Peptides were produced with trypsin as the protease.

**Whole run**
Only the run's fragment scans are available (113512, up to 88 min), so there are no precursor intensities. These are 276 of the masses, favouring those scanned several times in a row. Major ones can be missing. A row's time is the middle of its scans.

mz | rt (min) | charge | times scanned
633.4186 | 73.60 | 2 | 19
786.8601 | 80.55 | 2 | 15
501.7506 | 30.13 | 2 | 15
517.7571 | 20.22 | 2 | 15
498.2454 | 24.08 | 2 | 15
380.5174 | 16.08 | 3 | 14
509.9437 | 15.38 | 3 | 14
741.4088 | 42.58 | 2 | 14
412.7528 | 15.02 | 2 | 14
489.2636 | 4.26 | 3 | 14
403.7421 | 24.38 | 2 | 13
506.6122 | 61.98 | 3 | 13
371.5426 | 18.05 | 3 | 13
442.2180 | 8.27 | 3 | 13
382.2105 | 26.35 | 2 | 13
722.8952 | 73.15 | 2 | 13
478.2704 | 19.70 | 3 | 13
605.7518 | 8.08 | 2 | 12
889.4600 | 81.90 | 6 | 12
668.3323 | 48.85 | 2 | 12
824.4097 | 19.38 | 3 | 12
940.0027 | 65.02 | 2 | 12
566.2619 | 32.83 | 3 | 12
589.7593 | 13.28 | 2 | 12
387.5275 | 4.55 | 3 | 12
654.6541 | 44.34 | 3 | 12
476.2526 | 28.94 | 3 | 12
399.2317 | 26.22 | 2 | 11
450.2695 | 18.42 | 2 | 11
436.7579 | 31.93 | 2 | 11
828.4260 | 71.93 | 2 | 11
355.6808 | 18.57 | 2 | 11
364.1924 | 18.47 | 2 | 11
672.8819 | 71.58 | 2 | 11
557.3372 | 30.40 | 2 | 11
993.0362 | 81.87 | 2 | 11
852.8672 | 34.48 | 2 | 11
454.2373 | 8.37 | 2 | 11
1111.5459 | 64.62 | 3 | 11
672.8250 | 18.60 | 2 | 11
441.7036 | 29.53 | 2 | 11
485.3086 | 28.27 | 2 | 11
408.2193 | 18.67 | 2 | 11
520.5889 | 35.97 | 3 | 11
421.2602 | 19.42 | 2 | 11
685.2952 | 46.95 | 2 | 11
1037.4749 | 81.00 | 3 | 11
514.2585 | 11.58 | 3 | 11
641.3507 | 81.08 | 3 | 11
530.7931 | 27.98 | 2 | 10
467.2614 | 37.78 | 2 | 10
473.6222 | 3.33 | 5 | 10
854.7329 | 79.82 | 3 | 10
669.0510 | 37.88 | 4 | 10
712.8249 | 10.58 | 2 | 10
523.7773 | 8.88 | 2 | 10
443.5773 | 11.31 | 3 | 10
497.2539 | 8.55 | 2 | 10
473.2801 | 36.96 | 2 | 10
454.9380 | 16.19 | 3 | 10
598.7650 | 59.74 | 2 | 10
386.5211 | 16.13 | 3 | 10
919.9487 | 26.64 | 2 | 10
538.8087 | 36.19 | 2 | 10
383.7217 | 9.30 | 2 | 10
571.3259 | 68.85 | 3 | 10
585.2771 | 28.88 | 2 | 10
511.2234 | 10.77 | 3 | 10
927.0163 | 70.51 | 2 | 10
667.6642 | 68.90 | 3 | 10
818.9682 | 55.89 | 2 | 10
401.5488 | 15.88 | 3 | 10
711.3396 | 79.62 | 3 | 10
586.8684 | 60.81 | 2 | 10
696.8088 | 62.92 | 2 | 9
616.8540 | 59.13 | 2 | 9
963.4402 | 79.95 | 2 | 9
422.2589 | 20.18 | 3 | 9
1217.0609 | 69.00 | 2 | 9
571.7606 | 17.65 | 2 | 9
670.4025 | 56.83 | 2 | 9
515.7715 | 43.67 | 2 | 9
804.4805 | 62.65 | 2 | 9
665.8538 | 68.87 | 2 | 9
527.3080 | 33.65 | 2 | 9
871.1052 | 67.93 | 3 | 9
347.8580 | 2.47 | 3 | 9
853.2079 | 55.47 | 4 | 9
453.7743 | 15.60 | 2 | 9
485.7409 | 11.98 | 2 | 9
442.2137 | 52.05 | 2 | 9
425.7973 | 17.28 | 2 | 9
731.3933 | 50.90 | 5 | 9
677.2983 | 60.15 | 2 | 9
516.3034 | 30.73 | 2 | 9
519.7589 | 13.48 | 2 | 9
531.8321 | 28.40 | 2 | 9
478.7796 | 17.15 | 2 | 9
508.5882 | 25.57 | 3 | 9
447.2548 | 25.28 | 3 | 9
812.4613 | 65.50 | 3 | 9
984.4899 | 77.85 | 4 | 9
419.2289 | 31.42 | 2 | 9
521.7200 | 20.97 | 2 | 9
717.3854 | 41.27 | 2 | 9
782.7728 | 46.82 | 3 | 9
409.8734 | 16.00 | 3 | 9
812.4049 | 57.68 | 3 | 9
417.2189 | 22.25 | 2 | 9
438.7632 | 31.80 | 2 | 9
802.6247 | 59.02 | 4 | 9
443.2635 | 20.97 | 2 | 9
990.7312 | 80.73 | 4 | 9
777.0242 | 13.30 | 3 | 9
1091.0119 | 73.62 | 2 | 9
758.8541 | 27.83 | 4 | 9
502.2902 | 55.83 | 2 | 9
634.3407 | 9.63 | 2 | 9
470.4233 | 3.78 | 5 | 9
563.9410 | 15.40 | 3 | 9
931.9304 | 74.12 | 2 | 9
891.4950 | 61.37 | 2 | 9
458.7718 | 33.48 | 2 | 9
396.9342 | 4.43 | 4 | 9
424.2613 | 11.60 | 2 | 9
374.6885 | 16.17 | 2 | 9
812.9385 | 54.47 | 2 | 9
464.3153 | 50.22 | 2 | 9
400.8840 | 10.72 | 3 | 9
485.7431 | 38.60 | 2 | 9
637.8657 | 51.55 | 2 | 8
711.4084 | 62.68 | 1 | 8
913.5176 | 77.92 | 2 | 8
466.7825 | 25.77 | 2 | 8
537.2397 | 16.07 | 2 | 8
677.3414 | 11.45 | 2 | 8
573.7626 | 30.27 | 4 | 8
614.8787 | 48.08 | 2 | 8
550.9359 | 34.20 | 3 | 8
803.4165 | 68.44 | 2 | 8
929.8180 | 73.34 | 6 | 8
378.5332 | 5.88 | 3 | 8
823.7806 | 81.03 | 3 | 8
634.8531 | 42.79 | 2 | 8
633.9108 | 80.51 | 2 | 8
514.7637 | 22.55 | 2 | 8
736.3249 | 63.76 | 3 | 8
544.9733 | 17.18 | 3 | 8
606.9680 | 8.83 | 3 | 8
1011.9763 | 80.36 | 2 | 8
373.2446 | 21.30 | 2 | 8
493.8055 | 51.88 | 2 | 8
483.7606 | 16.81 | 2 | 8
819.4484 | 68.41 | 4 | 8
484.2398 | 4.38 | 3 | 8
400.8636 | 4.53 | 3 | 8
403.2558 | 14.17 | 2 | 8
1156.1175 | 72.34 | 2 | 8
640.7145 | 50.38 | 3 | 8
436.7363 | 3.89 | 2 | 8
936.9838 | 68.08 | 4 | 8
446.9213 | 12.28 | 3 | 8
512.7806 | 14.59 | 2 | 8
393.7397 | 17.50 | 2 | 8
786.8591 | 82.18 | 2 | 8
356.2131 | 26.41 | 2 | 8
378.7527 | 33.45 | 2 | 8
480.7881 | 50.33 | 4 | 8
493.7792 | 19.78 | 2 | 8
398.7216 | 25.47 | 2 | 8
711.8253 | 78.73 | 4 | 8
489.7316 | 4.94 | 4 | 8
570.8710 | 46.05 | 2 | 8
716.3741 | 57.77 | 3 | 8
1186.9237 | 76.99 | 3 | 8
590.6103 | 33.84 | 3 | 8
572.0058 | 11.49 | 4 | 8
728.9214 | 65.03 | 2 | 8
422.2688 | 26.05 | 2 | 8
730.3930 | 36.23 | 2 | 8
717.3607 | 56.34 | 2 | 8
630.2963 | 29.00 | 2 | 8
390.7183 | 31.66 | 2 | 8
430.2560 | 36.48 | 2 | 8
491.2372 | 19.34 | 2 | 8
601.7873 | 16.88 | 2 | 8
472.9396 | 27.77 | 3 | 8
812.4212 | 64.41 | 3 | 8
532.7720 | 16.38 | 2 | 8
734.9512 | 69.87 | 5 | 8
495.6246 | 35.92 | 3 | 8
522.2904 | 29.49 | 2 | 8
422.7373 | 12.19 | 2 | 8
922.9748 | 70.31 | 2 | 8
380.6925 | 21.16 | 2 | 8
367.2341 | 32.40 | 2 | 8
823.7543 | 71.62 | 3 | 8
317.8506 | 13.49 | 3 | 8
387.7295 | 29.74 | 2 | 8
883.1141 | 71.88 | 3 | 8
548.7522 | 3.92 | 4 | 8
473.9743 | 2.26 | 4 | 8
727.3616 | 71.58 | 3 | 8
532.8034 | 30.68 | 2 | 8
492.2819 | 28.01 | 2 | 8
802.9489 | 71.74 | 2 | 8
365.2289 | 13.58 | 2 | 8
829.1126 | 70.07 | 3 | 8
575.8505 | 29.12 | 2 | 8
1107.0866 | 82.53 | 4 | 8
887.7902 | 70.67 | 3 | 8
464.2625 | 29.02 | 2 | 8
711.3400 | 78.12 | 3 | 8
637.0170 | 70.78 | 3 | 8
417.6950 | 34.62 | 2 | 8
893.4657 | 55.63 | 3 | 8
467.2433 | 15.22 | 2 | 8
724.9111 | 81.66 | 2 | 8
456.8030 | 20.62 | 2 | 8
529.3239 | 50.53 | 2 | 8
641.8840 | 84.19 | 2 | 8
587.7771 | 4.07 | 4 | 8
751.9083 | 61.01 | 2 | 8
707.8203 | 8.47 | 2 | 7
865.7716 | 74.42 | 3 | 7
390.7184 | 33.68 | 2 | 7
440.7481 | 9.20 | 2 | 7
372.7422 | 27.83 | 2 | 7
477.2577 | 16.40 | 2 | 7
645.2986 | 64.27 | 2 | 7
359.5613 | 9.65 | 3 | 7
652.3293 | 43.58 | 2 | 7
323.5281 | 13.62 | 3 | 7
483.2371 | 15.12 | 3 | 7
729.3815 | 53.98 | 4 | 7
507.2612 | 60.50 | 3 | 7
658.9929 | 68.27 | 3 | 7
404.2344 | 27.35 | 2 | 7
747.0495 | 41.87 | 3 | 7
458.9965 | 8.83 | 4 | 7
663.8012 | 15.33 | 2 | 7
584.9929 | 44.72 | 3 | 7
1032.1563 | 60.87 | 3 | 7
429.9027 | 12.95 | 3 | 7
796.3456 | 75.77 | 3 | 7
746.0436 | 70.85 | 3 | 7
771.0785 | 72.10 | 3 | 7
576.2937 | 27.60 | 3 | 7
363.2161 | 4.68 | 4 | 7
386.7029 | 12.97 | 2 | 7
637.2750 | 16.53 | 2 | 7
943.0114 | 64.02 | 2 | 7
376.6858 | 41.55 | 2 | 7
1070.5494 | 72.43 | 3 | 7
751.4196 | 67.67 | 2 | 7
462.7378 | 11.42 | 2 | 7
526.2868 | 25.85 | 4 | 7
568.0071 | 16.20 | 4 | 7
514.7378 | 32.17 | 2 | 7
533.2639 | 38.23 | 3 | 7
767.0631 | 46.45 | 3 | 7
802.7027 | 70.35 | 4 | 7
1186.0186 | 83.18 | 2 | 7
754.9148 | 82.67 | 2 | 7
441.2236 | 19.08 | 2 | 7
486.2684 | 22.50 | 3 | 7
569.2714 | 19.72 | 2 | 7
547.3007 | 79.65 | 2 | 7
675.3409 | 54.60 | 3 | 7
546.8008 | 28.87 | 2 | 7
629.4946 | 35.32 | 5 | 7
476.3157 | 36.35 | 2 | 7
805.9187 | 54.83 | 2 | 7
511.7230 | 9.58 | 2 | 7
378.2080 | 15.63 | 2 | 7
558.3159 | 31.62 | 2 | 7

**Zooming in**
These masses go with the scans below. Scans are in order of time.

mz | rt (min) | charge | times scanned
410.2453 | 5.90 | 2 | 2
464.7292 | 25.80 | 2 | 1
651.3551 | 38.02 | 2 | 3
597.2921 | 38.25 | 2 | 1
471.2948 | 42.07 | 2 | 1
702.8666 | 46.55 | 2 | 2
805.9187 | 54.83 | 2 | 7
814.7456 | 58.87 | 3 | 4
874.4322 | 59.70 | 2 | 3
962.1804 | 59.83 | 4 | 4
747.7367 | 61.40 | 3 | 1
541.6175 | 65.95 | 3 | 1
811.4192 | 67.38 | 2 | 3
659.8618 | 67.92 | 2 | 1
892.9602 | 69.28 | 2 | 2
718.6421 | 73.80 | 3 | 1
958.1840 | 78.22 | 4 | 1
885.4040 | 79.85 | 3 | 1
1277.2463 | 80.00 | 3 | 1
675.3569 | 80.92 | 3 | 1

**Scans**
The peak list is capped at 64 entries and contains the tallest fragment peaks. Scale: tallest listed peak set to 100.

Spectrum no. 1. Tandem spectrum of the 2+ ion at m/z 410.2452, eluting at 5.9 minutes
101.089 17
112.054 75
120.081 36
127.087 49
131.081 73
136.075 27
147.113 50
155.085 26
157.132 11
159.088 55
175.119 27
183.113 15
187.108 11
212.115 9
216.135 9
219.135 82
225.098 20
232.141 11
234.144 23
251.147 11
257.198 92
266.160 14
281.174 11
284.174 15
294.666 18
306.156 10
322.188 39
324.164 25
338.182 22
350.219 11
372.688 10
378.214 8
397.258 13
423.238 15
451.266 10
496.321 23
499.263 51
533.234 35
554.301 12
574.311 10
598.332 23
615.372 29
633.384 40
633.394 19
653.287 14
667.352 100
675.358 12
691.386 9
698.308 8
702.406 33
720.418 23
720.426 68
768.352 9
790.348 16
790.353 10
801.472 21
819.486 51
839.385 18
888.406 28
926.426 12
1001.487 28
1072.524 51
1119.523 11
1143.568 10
Candidates:
  VSHVIHK (confidence 90%)
Ions assigned: y1 at 147.113 | b2 at 187.108 | y2-H2O at 266.160 | y2 at 284.174 | b3-H2O at 306.156 | b3 at 324.164 | y3 at 397.258 | b4 at 423.238 | y4 at 496.321 | y5 at 633.384 | y6-H2O at 702.406 | y6 at 720.418 | parent at 819.486

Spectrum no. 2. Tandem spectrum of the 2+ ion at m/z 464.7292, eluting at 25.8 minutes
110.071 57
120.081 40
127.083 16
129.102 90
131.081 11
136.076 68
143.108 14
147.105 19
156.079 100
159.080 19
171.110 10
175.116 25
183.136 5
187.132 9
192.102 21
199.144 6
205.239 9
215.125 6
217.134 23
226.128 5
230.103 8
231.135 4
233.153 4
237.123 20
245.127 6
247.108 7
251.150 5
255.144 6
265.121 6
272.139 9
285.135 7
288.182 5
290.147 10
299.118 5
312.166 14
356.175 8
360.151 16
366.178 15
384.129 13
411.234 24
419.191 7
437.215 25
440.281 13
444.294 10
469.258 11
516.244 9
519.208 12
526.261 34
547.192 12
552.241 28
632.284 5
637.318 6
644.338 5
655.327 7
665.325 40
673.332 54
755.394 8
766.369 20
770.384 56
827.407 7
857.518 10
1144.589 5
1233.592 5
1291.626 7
Candidates:
  TGPFDVGVH (confidence 99%)
Ions assigned: imm(H) at 110.071 | imm(F) at 120.081 | a2 at 131.081 | y1 at 156.079 | y2 at 255.144 | y3 at 312.166 | y4 at 411.234 | int FDVG at 419.191 | int PFDVG at 516.244 | y5 at 526.261 | y6-H2O at 655.327 | y6 at 673.332 | y7 at 770.384 | y8 at 827.407

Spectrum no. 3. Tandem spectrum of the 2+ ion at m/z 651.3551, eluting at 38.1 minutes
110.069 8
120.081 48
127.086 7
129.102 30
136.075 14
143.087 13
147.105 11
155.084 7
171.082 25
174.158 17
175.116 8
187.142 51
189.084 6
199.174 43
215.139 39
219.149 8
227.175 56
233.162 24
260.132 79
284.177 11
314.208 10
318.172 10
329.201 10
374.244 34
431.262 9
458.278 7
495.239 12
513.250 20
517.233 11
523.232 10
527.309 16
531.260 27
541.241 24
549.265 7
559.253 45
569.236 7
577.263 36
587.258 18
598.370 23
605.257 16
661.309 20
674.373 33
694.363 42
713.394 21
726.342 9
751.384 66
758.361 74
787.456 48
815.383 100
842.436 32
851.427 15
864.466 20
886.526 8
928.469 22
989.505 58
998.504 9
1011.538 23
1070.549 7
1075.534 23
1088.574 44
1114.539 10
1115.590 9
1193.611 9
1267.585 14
Candidates:
  IIFIGPPGNAM(ox)R (confidence 98%)
Ions assigned: imm(F) at 120.081 | b2 at 227.175 | b3 at 374.244 | int IFIG at 431.262 | y6 at 661.309 | y7-CH4SO at 694.363 | y8-CH4SO at 751.384 | y7 at 758.361 | y8 at 815.383 | y9-CH4SO at 864.466 | y9 at 928.469 | y10-CH4SO at 1011.538 | y10 at 1075.534

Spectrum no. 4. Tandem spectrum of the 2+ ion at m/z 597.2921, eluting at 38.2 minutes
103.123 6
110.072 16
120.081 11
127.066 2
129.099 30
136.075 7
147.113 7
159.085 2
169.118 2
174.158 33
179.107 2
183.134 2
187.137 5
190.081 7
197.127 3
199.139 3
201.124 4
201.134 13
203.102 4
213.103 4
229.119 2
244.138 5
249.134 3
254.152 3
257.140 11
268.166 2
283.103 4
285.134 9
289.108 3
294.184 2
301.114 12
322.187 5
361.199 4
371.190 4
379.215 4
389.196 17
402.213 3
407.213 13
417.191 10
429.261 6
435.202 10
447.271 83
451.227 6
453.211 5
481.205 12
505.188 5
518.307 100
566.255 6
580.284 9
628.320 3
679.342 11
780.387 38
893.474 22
Candidates:
  DGQITLDEFR (confidence 99%)
Ions assigned: imm(F) at 120.081 | b3-H2O at 283.103 | b3 at 301.114 | y2 at 322.187 | y3 at 451.227 | y4 at 566.255 | y5 at 679.342 | y6 at 780.387 | y7 at 893.474

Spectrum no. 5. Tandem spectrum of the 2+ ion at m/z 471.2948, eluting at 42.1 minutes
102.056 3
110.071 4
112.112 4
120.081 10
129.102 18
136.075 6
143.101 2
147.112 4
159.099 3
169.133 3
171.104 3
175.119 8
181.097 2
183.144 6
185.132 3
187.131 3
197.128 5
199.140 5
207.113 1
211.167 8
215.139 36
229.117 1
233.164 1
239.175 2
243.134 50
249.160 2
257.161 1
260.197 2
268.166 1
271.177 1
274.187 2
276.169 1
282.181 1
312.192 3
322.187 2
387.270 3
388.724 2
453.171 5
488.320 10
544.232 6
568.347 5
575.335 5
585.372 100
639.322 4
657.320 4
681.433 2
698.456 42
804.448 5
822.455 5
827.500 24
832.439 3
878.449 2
Candidates:
  IELPTIVR isolated at M+1 (confidence 99%)
Ions assigned: imm(E) at 102.056 | y1 at 175.119 | a2 at 215.139 | b2 at 243.134 | y2-NH3 at 257.161 | y2 at 274.187 | int LPT at 312.192 | y3 at 387.270 | y4 at 488.320 | y5-NH3 at 568.347 | y5 at 585.372 | y6-NH3 at 681.433 | y6 at 698.456 | y7 at 827.500

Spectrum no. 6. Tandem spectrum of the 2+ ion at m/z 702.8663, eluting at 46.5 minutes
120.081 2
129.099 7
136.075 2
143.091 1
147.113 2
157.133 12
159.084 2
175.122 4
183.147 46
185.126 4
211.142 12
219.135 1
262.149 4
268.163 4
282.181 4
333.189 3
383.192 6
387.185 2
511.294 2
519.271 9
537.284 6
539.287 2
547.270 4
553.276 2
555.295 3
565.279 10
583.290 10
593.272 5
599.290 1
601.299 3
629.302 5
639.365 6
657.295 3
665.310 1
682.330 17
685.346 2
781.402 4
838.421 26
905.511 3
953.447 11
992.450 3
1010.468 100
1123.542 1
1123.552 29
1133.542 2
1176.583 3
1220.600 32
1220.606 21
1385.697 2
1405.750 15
Candidates:
  ALPIGDGVYWASR (confidence 99%)
Ions assigned: imm(Y) at 136.075 | a2 at 157.133 | y1 at 175.122 | int LP-CO at 183.147 | b2 at 185.126 | int LP at 211.142 | y2 at 262.149 | b3 at 282.181 | y3 at 333.189 | int PIGD at 383.192 | y4 at 519.271 | y10-H2O++ at 553.276 | y5-NH3 at 665.310 | y5 at 682.330 | y6 at 781.402 | y7 at 838.421 | y8 at 953.447 | y9-H2O at 992.450 | y9 at 1010.468 | y10 at 1123.552 | y11 at 1220.606

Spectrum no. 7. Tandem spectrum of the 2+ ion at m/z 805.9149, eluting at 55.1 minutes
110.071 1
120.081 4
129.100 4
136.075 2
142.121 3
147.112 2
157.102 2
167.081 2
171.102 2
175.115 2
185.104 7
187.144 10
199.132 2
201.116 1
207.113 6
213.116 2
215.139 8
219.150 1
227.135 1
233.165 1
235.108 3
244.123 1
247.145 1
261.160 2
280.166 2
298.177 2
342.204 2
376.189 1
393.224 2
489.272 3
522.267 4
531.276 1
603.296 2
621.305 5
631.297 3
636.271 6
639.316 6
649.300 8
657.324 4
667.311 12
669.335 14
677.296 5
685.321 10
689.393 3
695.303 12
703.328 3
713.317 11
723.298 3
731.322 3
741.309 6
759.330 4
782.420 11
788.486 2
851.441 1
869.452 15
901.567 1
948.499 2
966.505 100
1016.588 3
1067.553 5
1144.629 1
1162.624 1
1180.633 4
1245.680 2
Candidates:
  SFETQDLVMQGILK isolated at M+2 (confidence 70%)
Ions assigned: imm(F) at 120.081 | y1 at 147.112 | a2 at 207.113 | b2 at 235.108 | y6 at 689.393 | y7 at 788.486 | y8 at 901.567 | y9 at 1016.588 | y10 at 1144.629 | y11 at 1245.680

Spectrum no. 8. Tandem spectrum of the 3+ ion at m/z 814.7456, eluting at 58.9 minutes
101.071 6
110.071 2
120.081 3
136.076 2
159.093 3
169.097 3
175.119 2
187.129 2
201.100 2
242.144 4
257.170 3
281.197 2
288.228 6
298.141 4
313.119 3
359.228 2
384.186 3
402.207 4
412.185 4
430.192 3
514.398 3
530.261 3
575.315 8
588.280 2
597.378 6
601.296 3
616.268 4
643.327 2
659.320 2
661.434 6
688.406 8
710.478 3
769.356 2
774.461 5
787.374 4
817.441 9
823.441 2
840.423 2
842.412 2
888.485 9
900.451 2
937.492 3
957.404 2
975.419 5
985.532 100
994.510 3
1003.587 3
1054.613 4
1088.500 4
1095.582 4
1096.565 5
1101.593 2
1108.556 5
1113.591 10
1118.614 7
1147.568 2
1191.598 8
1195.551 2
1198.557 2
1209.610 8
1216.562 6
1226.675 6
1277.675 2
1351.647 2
Candidates:
  AGDSVWASSGGLQLQPAEISEIAR (confidence 99%)
Ions assigned: a2 at 101.071 | imm(W) at 159.093 | int PA at 169.097 | y1 at 175.119 | int PAE at 298.141 | b5-H2O at 412.185 | b5 at 430.192 | y5 at 575.315 | a6 at 588.280 | b6 at 616.268 | y6 at 688.406 | y7 at 817.441 | y8 at 888.485 | b11-H2O at 957.404 | b11 at 975.419 | y9 at 985.532 | b12 at 1088.500 | y10-H2O at 1095.582 | y10-NH3 at 1096.565 | y10 at 1113.591 | b13-H2O at 1198.557 | b13 at 1216.562 | y11 at 1226.675

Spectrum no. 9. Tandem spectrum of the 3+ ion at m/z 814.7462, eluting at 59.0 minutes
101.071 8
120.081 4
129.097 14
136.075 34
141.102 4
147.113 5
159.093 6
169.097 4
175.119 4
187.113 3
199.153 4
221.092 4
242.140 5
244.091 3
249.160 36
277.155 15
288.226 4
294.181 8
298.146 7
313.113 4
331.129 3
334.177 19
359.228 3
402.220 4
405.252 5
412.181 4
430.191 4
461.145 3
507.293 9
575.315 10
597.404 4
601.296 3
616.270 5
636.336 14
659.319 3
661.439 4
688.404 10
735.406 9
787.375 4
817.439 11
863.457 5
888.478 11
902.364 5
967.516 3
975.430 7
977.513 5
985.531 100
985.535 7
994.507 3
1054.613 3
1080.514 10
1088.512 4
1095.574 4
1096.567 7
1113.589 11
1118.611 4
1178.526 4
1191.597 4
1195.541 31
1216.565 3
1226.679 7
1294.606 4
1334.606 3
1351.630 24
The same precursor as scan 8 and at about the same time. Recurring here: that scan's y1, y5, y6, y7, y8, y9, y10 and y11.
Candidates:
  AGDSVWASSGGLQLQPAEISEIAR (confidence 99%)
Ions assigned: a2 at 101.071 | imm(W) at 159.093 | y1 at 175.119 | b3 at 244.091 | b4-H2O at 313.113 | b4 at 331.129 | b5-H2O at 412.181 | b5 at 430.191 | y5 at 575.315 | b6 at 616.270 | y6 at 688.404 | y7 at 817.439 | y8 at 888.478 | y9-H2O at 967.516 | b11 at 975.430 | y9 at 985.531 | b12 at 1088.512 | y10-H2O at 1095.574 | y10-NH3 at 1096.567 | y10 at 1113.589 | b13 at 1216.565 | y11 at 1226.679

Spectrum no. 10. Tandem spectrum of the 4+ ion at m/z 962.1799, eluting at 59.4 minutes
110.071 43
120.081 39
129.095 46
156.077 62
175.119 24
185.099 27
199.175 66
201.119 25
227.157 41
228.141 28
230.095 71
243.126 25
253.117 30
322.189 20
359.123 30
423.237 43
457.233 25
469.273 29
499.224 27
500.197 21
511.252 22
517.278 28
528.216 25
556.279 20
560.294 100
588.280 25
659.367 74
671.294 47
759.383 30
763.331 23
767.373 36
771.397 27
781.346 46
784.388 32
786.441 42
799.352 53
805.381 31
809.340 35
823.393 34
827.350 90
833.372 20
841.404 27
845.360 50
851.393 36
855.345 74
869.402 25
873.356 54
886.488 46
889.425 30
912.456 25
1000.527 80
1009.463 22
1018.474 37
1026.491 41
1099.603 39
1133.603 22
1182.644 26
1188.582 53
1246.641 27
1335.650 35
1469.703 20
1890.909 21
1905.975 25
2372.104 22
Candidates:
  VGGDNIDIGANPSAEDGDEELEDGTEM(ox)VNNIVHTFR (confidence 99%)
Ions assigned: imm(H) at 110.071 | imm(F) at 120.081 | y1 at 175.119 | y2 at 322.189 | y3 at 423.237 | int PSAED at 500.197 | b6 at 556.279 | y4 at 560.294 | y5 at 659.367 | b7 at 671.294 | y13++ at 767.373 | b8 at 784.388 | b9-H2O at 823.393 | b9 at 841.404 | y7 at 886.488 | y15++ at 889.425 | b10 at 912.456 | y8 at 1000.527 | b11-NH3 at 1009.463 | b11 at 1026.491 | y9 at 1099.603 | y10-CH4SO at 1182.644 | y10 at 1246.641 | y16 at 1890.909

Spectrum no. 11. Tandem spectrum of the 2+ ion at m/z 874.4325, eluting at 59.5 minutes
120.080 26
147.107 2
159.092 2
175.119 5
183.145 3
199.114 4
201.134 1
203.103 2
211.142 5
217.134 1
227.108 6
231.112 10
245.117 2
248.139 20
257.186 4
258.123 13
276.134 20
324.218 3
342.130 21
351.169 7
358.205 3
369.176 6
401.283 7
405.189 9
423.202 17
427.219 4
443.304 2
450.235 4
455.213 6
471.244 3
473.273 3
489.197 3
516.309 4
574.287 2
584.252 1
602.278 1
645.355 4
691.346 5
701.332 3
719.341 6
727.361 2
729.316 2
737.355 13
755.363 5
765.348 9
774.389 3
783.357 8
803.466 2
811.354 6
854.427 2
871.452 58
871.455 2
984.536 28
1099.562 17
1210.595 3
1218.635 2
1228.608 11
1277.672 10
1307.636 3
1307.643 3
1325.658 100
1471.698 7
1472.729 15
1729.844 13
Candidates:
  QFFPEDLPEEDILR (confidence 99%)
Ions assigned: imm(F) at 120.080 | y1 at 175.119 | int LP at 211.142 | a2 at 248.139 | b2-H2O at 258.123 | b2 at 276.134 | int PED at 342.130 | y3 at 401.283 | b3-H2O at 405.189 | b3 at 423.202 | y7-H2O++ at 427.219 | int PEDL at 455.213 | int EDIL at 471.244 | int FPED at 489.197 | y4 at 516.309 | int PEEDI at 584.252 | y5 at 645.355 | y7-NH3 at 854.427 | y7 at 871.452 | y8 at 984.536 | y9 at 1099.562 | y10-H2O at 1210.595 | y10 at 1228.608 | y11-H2O at 1307.643 | y11 at 1325.658 | y12 at 1472.729

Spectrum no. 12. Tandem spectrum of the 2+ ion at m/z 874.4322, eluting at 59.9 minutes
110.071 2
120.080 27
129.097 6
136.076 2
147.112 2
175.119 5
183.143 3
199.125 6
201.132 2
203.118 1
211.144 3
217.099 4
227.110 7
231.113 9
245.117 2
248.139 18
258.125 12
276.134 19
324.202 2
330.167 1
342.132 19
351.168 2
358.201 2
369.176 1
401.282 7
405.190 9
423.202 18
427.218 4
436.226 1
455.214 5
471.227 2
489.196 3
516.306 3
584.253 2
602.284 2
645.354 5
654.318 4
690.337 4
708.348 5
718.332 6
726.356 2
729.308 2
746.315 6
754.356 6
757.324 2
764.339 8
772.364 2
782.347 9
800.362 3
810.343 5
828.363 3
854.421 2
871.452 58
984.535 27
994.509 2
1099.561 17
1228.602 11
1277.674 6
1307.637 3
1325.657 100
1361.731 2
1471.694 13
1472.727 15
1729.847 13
Same precursor as scan 11 and at about the same time. The peaks in common include scan 11's y3, y5, y7, y8, y9, y10, y11 and y12.
Candidates:
  QFFPEDLPEEDILR (confidence 99%)
Ions assigned: imm(F) at 120.080 | y1 at 175.119 | int LP at 211.144 | a2 at 248.139 | b2-H2O at 258.125 | b2 at 276.134 | int PED at 342.132 | y3 at 401.282 | b3-H2O at 405.190 | b3 at 423.202 | y7++ at 436.226 | int PEDL at 455.214 | int FPED at 489.196 | int PEEDI at 584.253 | y5 at 645.354 | b6-H2O at 746.315 | y7-NH3 at 854.421 | y7 at 871.452 | y8 at 984.535 | y9 at 1099.561 | y10 at 1228.602 | y11-H2O at 1307.637 | y11 at 1325.657 | y12 at 1472.727

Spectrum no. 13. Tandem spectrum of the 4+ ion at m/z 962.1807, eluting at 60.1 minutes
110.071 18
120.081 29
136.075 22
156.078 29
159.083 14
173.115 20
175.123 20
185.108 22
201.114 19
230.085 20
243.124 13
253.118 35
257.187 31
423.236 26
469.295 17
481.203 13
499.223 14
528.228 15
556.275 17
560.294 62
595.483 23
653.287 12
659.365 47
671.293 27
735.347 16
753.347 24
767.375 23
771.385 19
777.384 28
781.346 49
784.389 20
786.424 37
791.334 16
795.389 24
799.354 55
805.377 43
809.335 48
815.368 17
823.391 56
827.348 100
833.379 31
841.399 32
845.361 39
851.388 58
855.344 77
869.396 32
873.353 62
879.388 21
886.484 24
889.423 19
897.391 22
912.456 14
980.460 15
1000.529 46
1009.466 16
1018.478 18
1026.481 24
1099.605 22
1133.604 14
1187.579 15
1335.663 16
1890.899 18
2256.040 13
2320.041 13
Same precursor as scan 10. Shared peaks include scan 10's y4, y5, y7, y8, y9, y13++, y15++ and y16.
Candidates:
  VGGDNIDIGANPSAEDGDEELEDGTEM(ox)VNNIVHTFR (confidence 90%)
Ions assigned: imm(H) at 110.071 | imm(F) at 120.081 | y3 at 423.236 | b6 at 556.275 | y4 at 560.294 | b7-H2O at 653.287 | y5 at 659.365 | b7 at 671.293 | y13++ at 767.375 | b8 at 784.389 | b9-H2O at 823.391 | b9 at 841.399 | y23+++ at 879.388 | y7 at 886.484 | y15++ at 889.423 | b10 at 912.456 | y8 at 1000.529 | b11-NH3 at 1009.466 | b11 at 1026.481 | y9 at 1099.605 | y16 at 1890.899

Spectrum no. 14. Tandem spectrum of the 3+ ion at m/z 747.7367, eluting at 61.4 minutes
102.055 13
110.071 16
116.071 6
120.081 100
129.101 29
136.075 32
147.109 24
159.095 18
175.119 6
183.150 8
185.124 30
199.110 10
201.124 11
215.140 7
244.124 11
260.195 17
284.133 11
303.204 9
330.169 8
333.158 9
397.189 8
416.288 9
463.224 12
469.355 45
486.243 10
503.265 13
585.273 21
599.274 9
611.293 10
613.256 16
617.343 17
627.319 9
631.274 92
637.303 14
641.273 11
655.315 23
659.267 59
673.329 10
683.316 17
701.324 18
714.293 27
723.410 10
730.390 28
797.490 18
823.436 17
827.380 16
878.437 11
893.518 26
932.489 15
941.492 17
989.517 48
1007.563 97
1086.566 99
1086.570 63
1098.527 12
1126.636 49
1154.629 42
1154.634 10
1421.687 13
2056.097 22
Candidates:
  ALVDRPALGNFPGSDLEDILK isolated at M+1 (confidence 90%)
Ions assigned: imm(E) at 102.055 | imm(F) at 120.081 | y1-H2O at 129.101 | y2 at 260.195 | y5 at 617.343 | b7 at 723.410 | b9 at 893.518 | y8 at 932.489 | y9 at 989.517 | b10 at 1007.563 | y10 at 1086.566 | a11 at 1126.636 | b11 at 1154.634 | y19 at 2056.097

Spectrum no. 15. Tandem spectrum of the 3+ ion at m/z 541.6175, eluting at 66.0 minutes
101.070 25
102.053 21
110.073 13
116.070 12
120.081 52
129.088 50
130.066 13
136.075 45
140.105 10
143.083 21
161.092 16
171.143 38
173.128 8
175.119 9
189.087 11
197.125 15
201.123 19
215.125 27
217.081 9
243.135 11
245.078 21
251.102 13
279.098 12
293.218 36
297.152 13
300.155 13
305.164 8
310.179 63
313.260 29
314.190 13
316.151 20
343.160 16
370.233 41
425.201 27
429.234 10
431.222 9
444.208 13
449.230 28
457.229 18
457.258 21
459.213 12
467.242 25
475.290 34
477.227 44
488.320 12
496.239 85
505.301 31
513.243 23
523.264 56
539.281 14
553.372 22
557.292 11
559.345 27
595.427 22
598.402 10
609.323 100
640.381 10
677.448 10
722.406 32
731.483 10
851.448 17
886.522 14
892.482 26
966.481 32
Candidates:
  GASVEIVDEIIADYK isolated at M+1 (confidence 99%)
Ions assigned: a2 at 101.070 | imm(E) at 102.053 | imm(Y) at 136.075 | b4-H2O at 297.152 | int IAD at 300.155 | y5++ at 305.164 | y2 at 310.179 | int SVE at 316.151 | y3 at 425.201 | int SVEI at 429.234 | b5 at 444.208 | int EIVD at 457.229 | y4 at 496.239 | b6-H2O at 539.281 | b6 at 557.292 | y5 at 609.323 | y6 at 722.406 | y7 at 851.448 | y8 at 966.481

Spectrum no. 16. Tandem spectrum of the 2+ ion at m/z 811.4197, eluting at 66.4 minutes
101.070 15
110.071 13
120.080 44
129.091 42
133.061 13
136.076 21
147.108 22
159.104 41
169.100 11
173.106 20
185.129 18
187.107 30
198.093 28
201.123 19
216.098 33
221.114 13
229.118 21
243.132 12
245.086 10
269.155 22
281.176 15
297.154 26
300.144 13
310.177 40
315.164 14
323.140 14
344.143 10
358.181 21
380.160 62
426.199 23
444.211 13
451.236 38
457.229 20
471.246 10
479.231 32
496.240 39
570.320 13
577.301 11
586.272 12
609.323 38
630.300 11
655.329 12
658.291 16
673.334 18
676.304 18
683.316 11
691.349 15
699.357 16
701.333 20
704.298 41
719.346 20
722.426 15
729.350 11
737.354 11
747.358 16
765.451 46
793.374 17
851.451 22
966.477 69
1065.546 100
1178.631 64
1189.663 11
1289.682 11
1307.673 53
Candidates:
  GASVEIVDEIIADYK (confidence 99%)
Ions assigned: a2 at 101.070 | imm(Y) at 136.076 | b3 at 216.098 | b4-H2O at 297.154 | y2 at 310.177 | b4 at 315.164 | int VDE at 344.143 | b5-H2O at 426.199 | b5 at 444.211 | int EIVD at 457.229 | int DEII at 471.246 | y4 at 496.240 | y5 at 609.323 | y7 at 851.451 | y8 at 966.477 | y9 at 1065.546 | y10 at 1178.631 | y11 at 1307.673

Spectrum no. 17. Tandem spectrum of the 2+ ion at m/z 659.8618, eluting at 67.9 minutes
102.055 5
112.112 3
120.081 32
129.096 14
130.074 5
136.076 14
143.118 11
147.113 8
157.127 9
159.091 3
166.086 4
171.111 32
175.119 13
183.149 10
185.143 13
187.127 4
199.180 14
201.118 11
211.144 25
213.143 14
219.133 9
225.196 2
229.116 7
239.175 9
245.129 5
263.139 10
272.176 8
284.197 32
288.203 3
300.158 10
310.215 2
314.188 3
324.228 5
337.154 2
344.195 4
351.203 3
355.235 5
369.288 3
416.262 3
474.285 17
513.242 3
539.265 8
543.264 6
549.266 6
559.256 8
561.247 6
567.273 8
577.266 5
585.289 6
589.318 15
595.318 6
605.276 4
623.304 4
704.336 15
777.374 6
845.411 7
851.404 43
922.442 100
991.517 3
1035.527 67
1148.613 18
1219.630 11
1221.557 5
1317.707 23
Candidates:
  VAIIAFDDWIR (confidence 99%)
Ions assigned: imm(F) at 120.081 | a2 at 143.118 | imm(W) at 159.091 | b2 at 171.111 | y1 at 175.119 | b3 at 284.197 | y2 at 288.203 | y3 at 474.285 | y5 at 704.336 | y6 at 851.404 | y7 at 922.442 | y8 at 1035.527 | y9 at 1148.613

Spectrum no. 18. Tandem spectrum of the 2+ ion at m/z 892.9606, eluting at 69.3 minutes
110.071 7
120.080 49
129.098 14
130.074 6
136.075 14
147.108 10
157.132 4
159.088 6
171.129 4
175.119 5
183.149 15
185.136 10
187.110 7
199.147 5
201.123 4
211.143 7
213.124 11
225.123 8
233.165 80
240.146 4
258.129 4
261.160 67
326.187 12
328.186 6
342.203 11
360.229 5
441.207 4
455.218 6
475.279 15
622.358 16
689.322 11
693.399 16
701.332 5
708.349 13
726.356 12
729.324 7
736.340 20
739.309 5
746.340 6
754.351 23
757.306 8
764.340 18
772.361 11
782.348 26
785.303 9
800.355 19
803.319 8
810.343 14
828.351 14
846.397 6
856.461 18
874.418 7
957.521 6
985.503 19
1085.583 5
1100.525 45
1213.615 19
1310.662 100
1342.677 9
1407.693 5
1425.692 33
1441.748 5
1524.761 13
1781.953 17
Candidates:
  FLVDPIDEYAFSQLK (confidence 99%)
Ions assigned: imm(F) at 120.080 | imm(Y) at 136.075 | int PI-CO at 183.149 | int PI at 211.143 | a2 at 233.165 | b2 at 261.160 | int LVD at 328.186 | b3 at 360.229 | y5 at 622.358 | y6 at 693.399 | y7 at 856.461 | y8 at 985.503 | y9 at 1100.525 | y10 at 1213.615 | y11 at 1310.662 | y12-H2O at 1407.693 | y12 at 1425.692 | y13 at 1524.761

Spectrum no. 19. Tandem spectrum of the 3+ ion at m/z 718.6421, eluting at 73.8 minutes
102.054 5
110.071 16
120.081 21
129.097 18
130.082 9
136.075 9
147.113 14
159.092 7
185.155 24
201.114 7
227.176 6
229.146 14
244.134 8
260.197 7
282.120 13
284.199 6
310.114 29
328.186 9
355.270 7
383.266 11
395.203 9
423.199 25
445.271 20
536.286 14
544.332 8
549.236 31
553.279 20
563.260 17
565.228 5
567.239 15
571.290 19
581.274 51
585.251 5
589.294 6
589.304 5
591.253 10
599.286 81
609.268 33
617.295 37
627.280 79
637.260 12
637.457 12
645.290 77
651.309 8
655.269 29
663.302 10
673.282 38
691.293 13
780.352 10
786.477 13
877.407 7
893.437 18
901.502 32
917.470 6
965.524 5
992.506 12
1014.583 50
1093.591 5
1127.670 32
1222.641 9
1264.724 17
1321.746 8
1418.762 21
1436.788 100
Candidates: no confident match

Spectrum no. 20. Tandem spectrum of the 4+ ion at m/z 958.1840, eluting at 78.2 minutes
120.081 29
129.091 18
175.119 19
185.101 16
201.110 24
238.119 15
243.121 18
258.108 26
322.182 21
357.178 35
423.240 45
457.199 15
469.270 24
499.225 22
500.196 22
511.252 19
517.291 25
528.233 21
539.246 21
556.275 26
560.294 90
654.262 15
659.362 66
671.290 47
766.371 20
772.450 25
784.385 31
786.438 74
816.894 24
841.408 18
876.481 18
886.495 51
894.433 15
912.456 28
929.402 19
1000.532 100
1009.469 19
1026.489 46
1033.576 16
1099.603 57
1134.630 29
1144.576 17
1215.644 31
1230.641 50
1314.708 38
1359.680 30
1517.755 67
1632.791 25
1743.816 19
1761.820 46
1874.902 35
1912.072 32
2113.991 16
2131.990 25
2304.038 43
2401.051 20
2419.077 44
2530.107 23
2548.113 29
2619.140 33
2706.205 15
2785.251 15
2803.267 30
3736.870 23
Relative to scan 10, this peptide measures about 15.98 Da lighter. The peaks in common include scan 10's y1, y2, y3, y4, y5, y7, y8 and y9. Moved by the same mass: that scan's y10 to 1230.641, y16 to 1874.902.
Candidates:
  VGGDNIDIGANPSAEDGDEELEDGTEMVNNIVHTFR (confidence 99%)
Ions assigned: imm(F) at 120.081 | y1 at 175.119 | y2 at 322.182 | int DIGA at 357.178 | y3 at 423.240 | int PSAED at 500.196 | b6-NH3 at 539.246 | b6 at 556.275 | y4 at 560.294 | y5 at 659.362 | b7 at 671.290 | b8-H2O at 766.371 | y6 at 772.450 | b8 at 784.385 | y14++ at 816.894 | b9 at 841.408 | y7 at 886.495 | b10-H2O at 894.433 | b10 at 912.456 | y8 at 1000.532 | b11-NH3 at 1009.469 | b11 at 1026.489 | y9 at 1099.603 | y10 at 1230.641 | y11 at 1359.680 | y13 at 1517.755 | y14 at 1632.791 | y15-H2O at 1743.816 | y15 at 1761.820 | y16 at 1874.902

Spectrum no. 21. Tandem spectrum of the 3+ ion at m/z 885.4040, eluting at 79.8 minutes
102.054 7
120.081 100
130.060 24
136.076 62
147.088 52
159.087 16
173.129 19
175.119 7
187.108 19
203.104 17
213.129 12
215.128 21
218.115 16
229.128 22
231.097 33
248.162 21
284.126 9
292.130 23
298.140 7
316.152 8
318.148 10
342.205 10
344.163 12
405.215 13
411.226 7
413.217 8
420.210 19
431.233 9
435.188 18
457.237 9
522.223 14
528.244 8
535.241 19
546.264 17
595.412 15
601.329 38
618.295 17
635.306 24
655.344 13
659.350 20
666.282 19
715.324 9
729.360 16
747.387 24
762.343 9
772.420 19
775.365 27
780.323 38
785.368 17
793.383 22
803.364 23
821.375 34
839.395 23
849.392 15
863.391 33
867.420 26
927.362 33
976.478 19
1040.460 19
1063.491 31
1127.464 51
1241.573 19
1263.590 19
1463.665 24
Candidates:
  TEYQLLDIDDGFLSLM(ox)TMDGETK isolated at M+3 (confidence 15%)
  TEYQLLDIDDGFLSLMTM(ox)DGETK isolated at M+3 (confidence 15%)
The doubt is over which residue is modified.
Ions assigned (best match): imm(F) at 120.081 | imm(Y) at 136.076 | a2 at 203.104 | b2 at 231.097 | y2 at 248.162 | int LLD at 342.205 | int YQL at 405.215 | b4 at 522.223 | b5 at 635.306 | y11 at 1241.573 | b11 at 1263.590

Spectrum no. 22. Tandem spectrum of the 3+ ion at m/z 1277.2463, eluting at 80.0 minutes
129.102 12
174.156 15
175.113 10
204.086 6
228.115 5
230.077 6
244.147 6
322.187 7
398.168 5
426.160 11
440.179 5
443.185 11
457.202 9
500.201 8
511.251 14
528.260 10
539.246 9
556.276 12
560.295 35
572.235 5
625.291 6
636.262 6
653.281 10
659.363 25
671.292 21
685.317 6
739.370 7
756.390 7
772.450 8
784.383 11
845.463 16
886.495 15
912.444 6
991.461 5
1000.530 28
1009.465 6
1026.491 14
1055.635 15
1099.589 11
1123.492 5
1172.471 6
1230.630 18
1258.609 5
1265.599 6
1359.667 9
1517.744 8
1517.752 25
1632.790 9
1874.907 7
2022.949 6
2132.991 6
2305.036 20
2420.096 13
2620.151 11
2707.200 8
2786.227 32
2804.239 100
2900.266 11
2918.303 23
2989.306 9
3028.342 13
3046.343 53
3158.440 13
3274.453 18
Same neutral mass as scan 20, in a different charge state, but 2 min later. The peaks in common include scan 20's y7, y8, y9, y10, y11, y13, y14 and y16.
Candidates:
  VGGDNIDIGANPSAEDGDEELEDGTEMVNNIVHTFR (confidence 99%)
Ions assigned: a2 at 129.102 | int DN at 230.077 | y2 at 322.187 | b5-NH3 at 426.160 | b5 at 443.185 | int PSAED at 500.201 | b6-NH3 at 539.246 | b6 at 556.276 | y4 at 560.295 | b7-H2O at 653.281 | y5 at 659.363 | b7 at 671.292 | a8 at 756.390 | y6 at 772.450 | b8 at 784.383 | y7 at 886.495 | b10 at 912.444 | y8 at 1000.530 | b11-NH3 at 1009.465 | b11 at 1026.491 | y9 at 1099.589 | y10 at 1230.630 | y11 at 1359.667 | y13 at 1517.752 | y14 at 1632.790 | y16 at 1874.907 | y18 at 2132.991 | y20 at 2305.036 | y21 at 2420.096 | y23 at 2620.151 | y24 at 2707.200 | y25-H2O at 2786.227 | y25 at 2804.239 | y26-H2O at 2900.266 | y26 at 2918.303 | y27 at 2989.306 | y28-H2O at 3028.342 | y28 at 3046.343 | y30 at 3274.453

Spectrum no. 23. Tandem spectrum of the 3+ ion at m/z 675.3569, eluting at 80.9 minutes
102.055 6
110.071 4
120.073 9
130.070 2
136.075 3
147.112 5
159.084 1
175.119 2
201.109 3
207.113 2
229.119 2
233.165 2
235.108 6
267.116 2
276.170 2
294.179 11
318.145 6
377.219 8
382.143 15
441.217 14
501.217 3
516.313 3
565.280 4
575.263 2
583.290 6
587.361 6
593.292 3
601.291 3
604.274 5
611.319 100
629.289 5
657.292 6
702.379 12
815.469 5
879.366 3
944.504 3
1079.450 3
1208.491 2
Candidates: no confident match
A peptide near this m/z would explain some peaks: FPGWDFEAEELDADLLR/3 at m/z 674.99, with y1 at 175.119 | y4 at 516.313 | y6 at 702.379 | b7 at 879.366 | y8 at 944.504 | b9 at 1079.450 | b10 at 1208.491

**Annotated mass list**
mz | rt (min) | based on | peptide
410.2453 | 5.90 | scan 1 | VSHVIHK
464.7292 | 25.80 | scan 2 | TGPFDVGVH
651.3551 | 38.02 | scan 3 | IIFIGPPGNAM(ox)R
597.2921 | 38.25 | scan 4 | DGQITLDEFR
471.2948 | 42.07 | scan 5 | IELPTIVR isolated at M+1
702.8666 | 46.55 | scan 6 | ALPIGDGVYWASR
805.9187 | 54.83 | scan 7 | SFETQDLVMQGILK isolated at M+2 (uncertain)
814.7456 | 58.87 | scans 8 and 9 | AGDSVWASSGGLQLQPAEISEIAR
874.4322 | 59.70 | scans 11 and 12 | QFFPEDLPEEDILR
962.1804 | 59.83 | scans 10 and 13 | VGGDNIDIGANPSAEDGDEELEDGTEM(ox)VNNIVHTFR
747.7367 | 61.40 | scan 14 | ALVDRPALGNFPGSDLEDILK isolated at M+1
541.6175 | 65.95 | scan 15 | GASVEIVDEIIADYK isolated at M+1
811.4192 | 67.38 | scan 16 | GASVEIVDEIIADYK
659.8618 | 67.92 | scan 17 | VAIIAFDDWIR
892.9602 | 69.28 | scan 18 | FLVDPIDEYAFSQLK
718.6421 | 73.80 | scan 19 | unknown
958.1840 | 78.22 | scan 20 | VGGDNIDIGANPSAEDGDEELEDGTEMVNNIVHTFR
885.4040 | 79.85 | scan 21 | TEYQLLDIDDGFLSLM(ox)TMDGETK isolated at M+3 (only a guess)
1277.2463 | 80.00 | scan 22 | VGGDNIDIGANPSAEDGDEELEDGTEMVNNIVHTFR
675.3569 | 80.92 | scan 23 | unknown